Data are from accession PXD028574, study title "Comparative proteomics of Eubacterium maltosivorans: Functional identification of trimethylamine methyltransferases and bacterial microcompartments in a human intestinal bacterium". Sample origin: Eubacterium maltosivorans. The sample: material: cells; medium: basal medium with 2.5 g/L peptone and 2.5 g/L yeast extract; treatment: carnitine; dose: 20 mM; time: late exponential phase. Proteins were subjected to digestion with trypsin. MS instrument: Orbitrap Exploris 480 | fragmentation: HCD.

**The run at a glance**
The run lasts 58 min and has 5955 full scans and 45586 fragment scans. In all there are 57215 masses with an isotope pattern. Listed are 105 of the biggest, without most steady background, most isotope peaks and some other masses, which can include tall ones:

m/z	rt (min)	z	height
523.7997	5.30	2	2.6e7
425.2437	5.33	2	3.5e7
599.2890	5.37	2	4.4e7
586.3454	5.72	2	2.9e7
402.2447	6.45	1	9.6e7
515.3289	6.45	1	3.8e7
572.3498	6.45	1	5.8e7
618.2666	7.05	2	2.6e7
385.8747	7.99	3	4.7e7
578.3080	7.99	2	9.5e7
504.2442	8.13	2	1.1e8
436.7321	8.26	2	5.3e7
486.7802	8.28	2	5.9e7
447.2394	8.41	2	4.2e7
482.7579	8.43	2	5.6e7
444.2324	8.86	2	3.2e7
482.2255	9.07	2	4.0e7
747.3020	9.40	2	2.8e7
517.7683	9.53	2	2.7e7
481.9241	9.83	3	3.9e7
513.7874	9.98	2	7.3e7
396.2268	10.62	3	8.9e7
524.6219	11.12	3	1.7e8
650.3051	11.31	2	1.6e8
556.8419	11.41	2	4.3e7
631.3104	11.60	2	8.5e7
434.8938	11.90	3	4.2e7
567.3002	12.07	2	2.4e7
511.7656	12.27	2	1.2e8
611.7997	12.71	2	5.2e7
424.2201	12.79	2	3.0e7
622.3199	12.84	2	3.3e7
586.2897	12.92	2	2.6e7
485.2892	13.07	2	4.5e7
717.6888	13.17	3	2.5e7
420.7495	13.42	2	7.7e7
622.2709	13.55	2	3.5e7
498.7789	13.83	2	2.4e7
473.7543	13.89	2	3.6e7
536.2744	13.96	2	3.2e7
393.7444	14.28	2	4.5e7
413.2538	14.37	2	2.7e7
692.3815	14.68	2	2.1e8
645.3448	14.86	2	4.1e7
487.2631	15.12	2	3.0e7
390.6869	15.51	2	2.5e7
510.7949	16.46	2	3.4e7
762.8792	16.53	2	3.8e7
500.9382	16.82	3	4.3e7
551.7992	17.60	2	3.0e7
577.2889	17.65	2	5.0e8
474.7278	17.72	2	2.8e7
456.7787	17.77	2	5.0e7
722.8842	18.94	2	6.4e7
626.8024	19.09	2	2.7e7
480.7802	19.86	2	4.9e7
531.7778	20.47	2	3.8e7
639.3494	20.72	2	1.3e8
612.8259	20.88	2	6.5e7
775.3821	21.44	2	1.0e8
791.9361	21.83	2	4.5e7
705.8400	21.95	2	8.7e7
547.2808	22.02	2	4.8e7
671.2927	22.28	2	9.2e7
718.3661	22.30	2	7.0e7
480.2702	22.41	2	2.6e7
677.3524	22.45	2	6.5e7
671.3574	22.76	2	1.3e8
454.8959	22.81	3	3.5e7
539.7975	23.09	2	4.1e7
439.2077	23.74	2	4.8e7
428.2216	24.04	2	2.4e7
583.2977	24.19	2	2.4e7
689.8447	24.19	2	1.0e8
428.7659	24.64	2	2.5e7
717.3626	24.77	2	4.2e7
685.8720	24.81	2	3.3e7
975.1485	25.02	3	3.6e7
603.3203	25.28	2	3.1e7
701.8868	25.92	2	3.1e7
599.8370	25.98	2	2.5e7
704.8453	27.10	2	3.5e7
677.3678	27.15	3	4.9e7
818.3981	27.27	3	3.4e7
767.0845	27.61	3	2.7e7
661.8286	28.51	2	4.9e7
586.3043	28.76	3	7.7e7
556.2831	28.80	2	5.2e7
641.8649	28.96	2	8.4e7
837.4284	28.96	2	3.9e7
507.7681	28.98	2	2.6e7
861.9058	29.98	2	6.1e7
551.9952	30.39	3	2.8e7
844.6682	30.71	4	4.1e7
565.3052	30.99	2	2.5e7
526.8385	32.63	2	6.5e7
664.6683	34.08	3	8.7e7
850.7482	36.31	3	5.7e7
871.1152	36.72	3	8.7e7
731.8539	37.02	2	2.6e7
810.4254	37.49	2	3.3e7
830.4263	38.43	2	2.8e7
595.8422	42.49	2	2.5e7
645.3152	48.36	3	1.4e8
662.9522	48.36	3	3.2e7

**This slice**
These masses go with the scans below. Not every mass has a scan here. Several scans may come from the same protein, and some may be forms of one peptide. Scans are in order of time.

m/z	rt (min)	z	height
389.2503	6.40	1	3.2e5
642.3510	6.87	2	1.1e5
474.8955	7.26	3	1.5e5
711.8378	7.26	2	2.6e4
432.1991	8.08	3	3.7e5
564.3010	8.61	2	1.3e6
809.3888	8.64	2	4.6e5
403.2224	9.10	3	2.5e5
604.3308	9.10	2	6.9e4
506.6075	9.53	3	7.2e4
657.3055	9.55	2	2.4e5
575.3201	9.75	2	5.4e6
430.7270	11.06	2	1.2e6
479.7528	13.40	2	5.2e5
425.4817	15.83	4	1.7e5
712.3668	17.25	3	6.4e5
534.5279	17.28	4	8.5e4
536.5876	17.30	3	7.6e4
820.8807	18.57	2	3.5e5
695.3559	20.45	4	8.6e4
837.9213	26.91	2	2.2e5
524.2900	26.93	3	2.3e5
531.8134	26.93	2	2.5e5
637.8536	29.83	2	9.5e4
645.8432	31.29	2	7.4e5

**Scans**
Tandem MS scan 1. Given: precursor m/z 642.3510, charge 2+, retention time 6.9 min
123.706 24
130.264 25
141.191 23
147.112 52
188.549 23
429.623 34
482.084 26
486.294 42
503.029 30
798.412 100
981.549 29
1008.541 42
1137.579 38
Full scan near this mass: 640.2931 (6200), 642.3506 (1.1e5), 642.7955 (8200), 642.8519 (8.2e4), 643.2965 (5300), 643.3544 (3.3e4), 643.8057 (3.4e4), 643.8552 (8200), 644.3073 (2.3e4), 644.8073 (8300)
Peptide: RVVGQEEPIEK [0.90]
From: Chaperone protein ClpB (clpB, A0A4P9C3N4)
Peak annotations: 147.112 -> y1, 486.294 -> y4, 798.412 -> b7, 1008.541 -> b9, 1137.579 -> b10

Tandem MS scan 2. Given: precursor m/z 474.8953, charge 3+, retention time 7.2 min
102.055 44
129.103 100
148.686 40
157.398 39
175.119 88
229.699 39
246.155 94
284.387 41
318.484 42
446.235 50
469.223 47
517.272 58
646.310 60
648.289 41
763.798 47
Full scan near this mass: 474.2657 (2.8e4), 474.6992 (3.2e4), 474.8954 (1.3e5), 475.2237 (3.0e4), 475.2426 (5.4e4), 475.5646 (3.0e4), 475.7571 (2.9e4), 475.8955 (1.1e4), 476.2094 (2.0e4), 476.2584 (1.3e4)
Peptide: KMKEMEEAAEAR [0.90]
From: Chaperone protein ClpB (clpB, A0A4P9C3N4)
Peak annotations: 102.055 -> imm. E, 175.119 -> y1, 246.155 -> y2, 446.235 -> y4, 469.223 -> prec-NH3^3, 646.310 -> y6

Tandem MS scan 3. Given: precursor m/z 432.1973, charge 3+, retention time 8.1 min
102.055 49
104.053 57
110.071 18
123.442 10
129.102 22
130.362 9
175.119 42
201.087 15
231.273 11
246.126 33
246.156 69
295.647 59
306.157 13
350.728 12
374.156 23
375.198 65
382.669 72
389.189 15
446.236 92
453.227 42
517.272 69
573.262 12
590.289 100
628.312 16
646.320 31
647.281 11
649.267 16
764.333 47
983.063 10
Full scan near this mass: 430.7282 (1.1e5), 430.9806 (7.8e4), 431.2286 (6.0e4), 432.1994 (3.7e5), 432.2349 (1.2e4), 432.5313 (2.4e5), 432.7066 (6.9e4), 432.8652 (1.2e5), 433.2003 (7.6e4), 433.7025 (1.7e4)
Compared with scan 2, the neutral mass is about 128.09 Da lighter. Recurring here: scan 2's y1, y2, y4 and y6.
Peptide: MKEMEEAAEAR [0.99]
From: Chaperone protein ClpB (clpB, A0A4P9C3N4)
Peak annotations: 102.055 -> imm. E, 104.053 -> imm. M, 175.119 -> y1, 201.087 -> int(EA), 246.156 -> y2, 375.198 -> y3, 389.189 -> b3, 446.236 -> y4, 517.272 -> y5, 573.262 -> y10-H2O^2, 628.312 -> y6-H2O, 646.320 -> y6, 649.267 -> b5

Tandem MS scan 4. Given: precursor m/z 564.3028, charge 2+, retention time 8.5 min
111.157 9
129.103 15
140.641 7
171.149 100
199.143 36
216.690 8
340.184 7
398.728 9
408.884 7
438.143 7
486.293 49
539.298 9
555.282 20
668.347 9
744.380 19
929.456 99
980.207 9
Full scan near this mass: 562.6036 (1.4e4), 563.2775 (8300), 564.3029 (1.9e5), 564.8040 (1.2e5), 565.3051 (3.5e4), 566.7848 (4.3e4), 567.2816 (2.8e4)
Peptide: VVGQEEPIEK [0.90]
From: Chaperone protein ClpB (clpB, A0A4P9C3N4)
Peak annotations: 129.103 -> y1-H2O, 171.149 -> a2, 199.143 -> b2, 340.184 -> int(EPI), 486.293 -> y4, 744.380 -> y6, 929.456 -> y8

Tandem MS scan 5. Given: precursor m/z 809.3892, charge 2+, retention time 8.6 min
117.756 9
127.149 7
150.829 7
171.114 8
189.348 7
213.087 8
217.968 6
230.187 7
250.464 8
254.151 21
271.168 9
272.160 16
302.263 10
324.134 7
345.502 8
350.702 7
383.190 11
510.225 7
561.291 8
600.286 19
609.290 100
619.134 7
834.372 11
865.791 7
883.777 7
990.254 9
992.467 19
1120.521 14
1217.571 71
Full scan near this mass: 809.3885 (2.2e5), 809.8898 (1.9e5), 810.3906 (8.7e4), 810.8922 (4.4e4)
Peptide: none found

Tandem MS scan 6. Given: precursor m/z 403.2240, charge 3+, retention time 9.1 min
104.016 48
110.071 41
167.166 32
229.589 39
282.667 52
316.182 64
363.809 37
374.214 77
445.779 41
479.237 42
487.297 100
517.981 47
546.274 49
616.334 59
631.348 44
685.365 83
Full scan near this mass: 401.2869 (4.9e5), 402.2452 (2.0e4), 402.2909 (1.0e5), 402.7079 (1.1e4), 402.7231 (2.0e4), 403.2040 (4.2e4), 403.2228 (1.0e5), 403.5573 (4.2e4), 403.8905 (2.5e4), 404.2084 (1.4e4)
Peptide: VNHQIELAQR [0.85]
From: Chaperone protein ClpB (clpB, A0A4P9C3N4)
Peak annotations: 110.071 -> imm. H, 374.214 -> y3, 479.237 -> b4, 487.297 -> y4, 546.274 -> y9-NH3^2, 616.334 -> y5

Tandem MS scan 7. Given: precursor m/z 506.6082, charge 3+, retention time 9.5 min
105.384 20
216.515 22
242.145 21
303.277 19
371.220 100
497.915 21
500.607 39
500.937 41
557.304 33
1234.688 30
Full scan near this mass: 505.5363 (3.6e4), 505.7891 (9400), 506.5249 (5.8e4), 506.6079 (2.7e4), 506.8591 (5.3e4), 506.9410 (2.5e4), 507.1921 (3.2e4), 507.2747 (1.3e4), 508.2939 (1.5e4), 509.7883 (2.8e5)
Peptide: QYIEKDPALERR [0.60]
From: Chaperone protein ClpB (clpB, A0A4P9C3N4), if the peptide is right
Peak annotations: 371.220 -> y6^2, 500.607 -> prec-H2O^3, 500.937 -> prec-NH3^3, 557.304 -> y9^2

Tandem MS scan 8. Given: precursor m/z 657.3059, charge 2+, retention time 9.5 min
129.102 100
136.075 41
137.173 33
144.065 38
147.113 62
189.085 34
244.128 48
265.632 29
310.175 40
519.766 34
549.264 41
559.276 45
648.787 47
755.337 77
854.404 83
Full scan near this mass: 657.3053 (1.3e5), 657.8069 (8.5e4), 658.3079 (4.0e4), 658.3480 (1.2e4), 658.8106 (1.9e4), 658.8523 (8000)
Peptide: DTDKVMNEAYK [0.99]
From: Chaperone protein ClpB (clpB, A0A4P9C3N4)
Peak annotations: 129.102 -> y1-H2O, 136.075 -> imm. Y, 147.113 -> y1, 189.085 -> a2, 244.128 -> int(DK), 310.175 -> y2, 549.264 -> y9^2, 559.276 -> b5, 648.787 -> prec-NH3^2, 755.337 -> y6, 854.404 -> y7

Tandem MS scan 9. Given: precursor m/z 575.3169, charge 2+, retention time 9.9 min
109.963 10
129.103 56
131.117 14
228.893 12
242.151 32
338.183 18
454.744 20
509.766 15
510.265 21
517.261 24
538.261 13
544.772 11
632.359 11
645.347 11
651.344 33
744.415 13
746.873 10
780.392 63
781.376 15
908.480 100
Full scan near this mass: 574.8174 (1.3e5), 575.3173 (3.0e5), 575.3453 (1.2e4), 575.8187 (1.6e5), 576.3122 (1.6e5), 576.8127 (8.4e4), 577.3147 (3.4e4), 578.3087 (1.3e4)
Peptide: IQKELAEYR [0.99]
From: Chaperone protein ClpB (clpB, A0A4P9C3N4)
Peak annotations: 242.151 -> b2, 338.183 -> y2, 454.744 -> y7^2, 509.766 -> y8-H2O^2, 510.265 -> y8-NH3^2, 538.261 -> y4, 651.344 -> y5, 780.392 -> y6, 908.480 -> y7

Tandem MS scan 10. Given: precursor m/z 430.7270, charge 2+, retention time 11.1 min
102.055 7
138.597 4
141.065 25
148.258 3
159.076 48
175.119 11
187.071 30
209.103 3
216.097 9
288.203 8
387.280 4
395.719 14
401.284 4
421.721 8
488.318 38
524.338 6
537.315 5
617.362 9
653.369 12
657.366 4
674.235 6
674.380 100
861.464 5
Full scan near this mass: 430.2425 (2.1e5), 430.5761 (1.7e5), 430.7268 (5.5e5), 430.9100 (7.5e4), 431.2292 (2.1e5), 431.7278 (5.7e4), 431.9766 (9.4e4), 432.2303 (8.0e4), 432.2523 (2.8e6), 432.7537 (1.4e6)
Peptide: GEGESLIR [0.99]
From: Chaperone protein ClpB (clpB, A0A4P9C3N4)
Peak annotations: 102.055 -> imm. E, 159.076 -> a2, 175.119 -> y1, 187.071 -> b2, 216.097 -> a3, 288.203 -> y2, 401.284 -> y3, 421.721 -> prec-H2O^2, 488.318 -> y4, 617.362 -> y5, 674.380 -> y6

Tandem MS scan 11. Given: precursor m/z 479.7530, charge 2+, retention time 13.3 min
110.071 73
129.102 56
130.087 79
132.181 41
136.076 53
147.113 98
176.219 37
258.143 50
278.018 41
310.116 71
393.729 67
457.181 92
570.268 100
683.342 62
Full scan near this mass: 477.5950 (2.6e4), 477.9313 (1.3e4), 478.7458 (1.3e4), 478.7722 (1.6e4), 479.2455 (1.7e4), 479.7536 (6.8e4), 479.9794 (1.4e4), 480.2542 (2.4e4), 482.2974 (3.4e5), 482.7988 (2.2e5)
Peptide: DGHFIIEK [0.99]
From: Chaperone protein ClpB (clpB, A0A4P9C3N4)
Peak annotations: 110.071 -> imm. H, 129.102 -> y1-H2O, 130.087 -> y1-NH3, 147.113 -> y1, 258.143 -> y2-H2O, 310.116 -> b3, 393.729 -> y6^2, 457.181 -> b4, 570.268 -> b5, 683.342 -> b6

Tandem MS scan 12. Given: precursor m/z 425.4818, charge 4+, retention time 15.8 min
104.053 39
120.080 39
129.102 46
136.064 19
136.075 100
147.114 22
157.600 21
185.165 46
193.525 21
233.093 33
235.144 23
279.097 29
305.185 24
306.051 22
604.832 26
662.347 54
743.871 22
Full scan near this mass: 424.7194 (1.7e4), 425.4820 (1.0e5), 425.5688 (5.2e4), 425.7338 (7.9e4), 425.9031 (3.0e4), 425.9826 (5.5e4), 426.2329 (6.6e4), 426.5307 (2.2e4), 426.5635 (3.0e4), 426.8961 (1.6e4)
Peptide: IVYDAFSKVNEKTGK [0.90]
From: Small ribosomal subunit protein uS7 (rpsG, A0A4P9C8U5)
Peak annotations: 120.080 -> imm. F, 129.102 -> y1-H2O, 136.075 -> imm. Y, 147.114 -> y1, 185.165 -> a2, 279.097 -> int(YD), 305.185 -> y3, 604.832 -> y11^2, 662.347 -> y12^2, 743.871 -> y13^2

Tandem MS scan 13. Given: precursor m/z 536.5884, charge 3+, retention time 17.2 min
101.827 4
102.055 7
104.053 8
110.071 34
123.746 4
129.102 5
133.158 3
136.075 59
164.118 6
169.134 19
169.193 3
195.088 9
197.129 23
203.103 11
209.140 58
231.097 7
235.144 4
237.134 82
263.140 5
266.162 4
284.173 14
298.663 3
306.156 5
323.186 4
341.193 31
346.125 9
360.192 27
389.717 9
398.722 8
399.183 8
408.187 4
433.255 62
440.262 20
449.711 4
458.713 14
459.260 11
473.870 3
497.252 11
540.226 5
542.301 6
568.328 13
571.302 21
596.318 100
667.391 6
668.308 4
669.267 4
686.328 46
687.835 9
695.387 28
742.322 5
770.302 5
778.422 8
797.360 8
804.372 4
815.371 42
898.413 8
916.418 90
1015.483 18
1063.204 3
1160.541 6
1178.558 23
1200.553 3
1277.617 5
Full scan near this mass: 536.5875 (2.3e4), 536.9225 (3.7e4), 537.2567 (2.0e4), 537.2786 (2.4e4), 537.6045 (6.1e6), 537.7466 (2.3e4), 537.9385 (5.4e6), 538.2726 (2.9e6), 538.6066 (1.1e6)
Peptide: none found

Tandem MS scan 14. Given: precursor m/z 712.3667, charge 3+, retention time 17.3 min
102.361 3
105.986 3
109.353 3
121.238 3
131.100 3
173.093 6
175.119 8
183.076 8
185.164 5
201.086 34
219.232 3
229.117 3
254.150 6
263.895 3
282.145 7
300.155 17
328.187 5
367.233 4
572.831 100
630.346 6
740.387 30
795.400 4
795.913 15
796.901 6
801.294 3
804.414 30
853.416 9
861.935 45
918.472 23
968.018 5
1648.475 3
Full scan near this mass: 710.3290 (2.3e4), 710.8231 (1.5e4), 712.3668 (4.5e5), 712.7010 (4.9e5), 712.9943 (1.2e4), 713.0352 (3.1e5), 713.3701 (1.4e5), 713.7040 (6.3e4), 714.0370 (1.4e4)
Peptide: EAVIDQGYDPSYGARPLKR [0.90]
From: Chaperone protein ClpB (clpB, A0A4P9C3N4)
Peak annotations: 173.093 -> a2, 175.119 -> y1, 183.076 -> b2-H2O, 201.086 -> b2, 229.117 -> int(ID), 282.145 -> b3-H2O, 300.155 -> b3, 328.187 -> int(VID), 572.831 -> y10^2, 630.346 -> y11^2, 740.387 -> y13^2, 804.414 -> y14^2, 853.416 -> y15-NH3^2, 861.935 -> y15^2, 918.472 -> y16^2

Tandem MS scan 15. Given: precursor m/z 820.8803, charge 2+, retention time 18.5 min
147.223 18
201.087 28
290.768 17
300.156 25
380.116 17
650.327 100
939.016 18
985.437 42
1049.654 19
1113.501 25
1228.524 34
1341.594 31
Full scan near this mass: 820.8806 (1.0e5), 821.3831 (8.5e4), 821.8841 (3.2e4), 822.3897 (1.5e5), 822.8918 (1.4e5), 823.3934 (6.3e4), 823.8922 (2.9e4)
Peptide: EAVIDQGYDPSYGAR [0.90]
From: Chaperone protein ClpB (clpB, A0A4P9C3N4)
Peak annotations: 201.087 -> b2, 300.156 -> b3, 650.327 -> y6, 985.437 -> y9, 1113.501 -> y10, 1228.524 -> y11

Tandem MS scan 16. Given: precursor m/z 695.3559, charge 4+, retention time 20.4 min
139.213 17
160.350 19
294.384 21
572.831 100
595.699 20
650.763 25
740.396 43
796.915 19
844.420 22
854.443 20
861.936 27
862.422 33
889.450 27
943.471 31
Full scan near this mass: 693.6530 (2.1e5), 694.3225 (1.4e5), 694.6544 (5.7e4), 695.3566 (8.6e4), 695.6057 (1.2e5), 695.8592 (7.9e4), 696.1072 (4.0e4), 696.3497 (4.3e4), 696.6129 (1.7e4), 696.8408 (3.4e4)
Compared with scan 14, the neutral mass is about 643.32 Da heavier. The peaks in common include scan 14's y10^2, y13^2 and y15^2. Moved by the same mass: scan 14's b2 to 844.420 (b8 here), b3 to 943.471 (b9 here).
Peptide: LSEDAKEAVIDQGYDPSYGARPLKR [0.60]
From: Chaperone protein ClpB (clpB, A0A4P9C3N4), if the peptide is right
Peak annotations: 572.831 -> y10^2, 740.396 -> y13^2, 844.420 -> b8, 861.936 -> y15^2, 943.471 -> b9

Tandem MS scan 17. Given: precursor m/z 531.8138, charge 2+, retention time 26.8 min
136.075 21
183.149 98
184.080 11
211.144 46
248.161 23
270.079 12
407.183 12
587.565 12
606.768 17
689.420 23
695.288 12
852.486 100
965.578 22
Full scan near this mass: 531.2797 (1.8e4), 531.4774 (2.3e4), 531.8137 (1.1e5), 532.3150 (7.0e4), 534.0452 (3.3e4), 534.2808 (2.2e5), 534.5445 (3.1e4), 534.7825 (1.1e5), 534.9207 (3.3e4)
Peptide: PIYGSVVVTK [0.90]
From: Small ribosomal subunit protein uS7 (rpsG, A0A4P9C8U5)
Peak annotations: 136.075 -> imm. Y, 183.149 -> a2, 211.144 -> b2, 248.161 -> y2, 689.420 -> y7, 852.486 -> y8, 965.578 -> y9

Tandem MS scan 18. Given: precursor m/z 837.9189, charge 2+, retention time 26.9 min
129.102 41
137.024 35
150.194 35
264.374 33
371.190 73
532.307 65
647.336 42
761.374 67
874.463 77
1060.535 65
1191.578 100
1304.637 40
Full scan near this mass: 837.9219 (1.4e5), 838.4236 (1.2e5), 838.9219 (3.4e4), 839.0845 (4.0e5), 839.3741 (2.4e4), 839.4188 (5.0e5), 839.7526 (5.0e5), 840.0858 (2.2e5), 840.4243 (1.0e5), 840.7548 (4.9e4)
Peptide: LAGEIMDALNN(deam)SGAAVK [0.85]
From: Small ribosomal subunit protein uS7 (rpsG, A0A4P9C8U5)
Peak annotations: 129.102 -> y1-H2O, 371.190 -> b4, 532.307 -> y6, 647.336 -> y7, 761.374 -> y8, 874.463 -> y9, 1060.535 -> y11, 1191.578 -> y12, 1304.637 -> y13

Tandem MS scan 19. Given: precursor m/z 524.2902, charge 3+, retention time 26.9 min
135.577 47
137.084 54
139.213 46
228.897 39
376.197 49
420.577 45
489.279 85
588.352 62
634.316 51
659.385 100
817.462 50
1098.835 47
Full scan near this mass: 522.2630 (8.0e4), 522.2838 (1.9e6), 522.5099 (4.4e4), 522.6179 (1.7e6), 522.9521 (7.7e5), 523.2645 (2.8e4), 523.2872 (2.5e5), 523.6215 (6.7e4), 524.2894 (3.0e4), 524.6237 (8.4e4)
Peptide: IQDNALVSAAVLSNR [0.90]
From: Chaperone protein ClpB (clpB, A0A4P9C3N4)
Peak annotations: 376.197 -> y3, 489.279 -> y4, 588.352 -> y5, 659.385 -> y6, 817.462 -> y8

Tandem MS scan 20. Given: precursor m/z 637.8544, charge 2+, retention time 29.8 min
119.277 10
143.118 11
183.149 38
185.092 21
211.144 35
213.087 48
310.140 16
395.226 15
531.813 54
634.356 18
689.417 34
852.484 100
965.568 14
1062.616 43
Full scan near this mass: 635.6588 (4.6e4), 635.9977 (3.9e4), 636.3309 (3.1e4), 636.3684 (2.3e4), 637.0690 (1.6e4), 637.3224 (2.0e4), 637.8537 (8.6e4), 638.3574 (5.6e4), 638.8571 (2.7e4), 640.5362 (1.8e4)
Relative to scan 17, the neutral mass is about 212.08 Da heavier. Recurring here: scan 17's y7, y8 and y9.
Peptide: PDPIYGSVVVTK [0.90]
From: Small ribosomal subunit protein uS7 (rpsG, A0A4P9C8U5)
Peak annotations: 183.149 -> int(PI-CO), 185.092 -> a2, 211.144 -> int(PI), 213.087 -> b2, 310.140 -> b3, 531.813 -> y10^2, 689.417 -> y7, 852.484 -> y8, 965.568 -> y9, 1062.616 -> y10

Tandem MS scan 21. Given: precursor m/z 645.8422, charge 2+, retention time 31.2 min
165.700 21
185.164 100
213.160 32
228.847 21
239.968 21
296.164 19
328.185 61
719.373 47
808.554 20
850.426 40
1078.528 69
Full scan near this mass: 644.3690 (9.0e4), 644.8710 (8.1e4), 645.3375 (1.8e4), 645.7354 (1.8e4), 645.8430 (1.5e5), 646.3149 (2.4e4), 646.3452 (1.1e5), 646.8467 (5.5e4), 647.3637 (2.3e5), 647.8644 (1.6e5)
Peptide: IVDLMMAELQK [0.90]
From: Chaperone protein ClpB (clpB, A0A4P9C3N4)
Peak annotations: 185.164 -> a2, 213.160 -> b2, 328.185 -> b3, 719.373 -> y6, 850.426 -> y7, 1078.528 -> y9

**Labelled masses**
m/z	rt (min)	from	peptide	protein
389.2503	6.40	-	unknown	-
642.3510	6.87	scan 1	RVVGQEEPIEK	clpB
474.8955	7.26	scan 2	KMKEMEEAAEAR	clpB
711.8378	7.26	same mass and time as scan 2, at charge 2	KMKEMEEAAEAR	clpB
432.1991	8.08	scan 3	MKEMEEAAEAR	clpB
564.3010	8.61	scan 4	VVGQEEPIEK	clpB
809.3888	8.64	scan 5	unknown	-
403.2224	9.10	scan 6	VNHQIELAQR	clpB
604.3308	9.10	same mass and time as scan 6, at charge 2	VNHQIELAQR	clpB
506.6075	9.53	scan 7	QYIEKDPALERR (uncertain)	clpB, if the peptide is right
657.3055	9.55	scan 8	DTDKVMNEAYK	clpB
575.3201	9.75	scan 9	IQKELAEYR	clpB
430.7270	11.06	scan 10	GEGESLIR	clpB
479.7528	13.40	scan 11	DGHFIIEK	clpB
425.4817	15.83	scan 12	IVYDAFSKVNEKTGK	rpsG
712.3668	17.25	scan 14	EAVIDQGYDPSYGARPLKR	clpB
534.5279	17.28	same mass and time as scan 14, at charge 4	EAVIDQGYDPSYGARPLKR	clpB
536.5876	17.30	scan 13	unknown	-
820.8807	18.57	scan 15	EAVIDQGYDPSYGAR	clpB
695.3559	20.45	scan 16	LSEDAKEAVIDQGYDPSYGARPLKR (uncertain)	clpB, if the peptide is right
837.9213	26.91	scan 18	LAGEIMDALNN(deam)SGAAVK	rpsG
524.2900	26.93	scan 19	IQDNALVSAAVLSNR	clpB
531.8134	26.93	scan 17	PIYGSVVVTK	rpsG
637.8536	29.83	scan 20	PDPIYGSVVVTK	rpsG
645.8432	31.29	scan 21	IVDLMMAELQK	clpB

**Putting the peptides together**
- Scans 1, 2, 3, 4, 6, 8, 9, 10, 11, 14, 15, 19 and 21: 13 peptides of Chaperone protein ClpB (clpB, A0A4P9C3N4). These scans cover residues 89-99, 370-384, 449-457, 487-496, 517-536, 577-587, 784-794, 811-829 and 860-867 of its 867 residues. Scans 7 and 16 may belong here too.
- Scans 12, 17, 18 and 20: 4 peptides of Small ribosomal subunit protein uS7 (rpsG, A0A4P9C8U5). These scans cover residues 14-25, 42-56 and 120-136 of its 156 residues.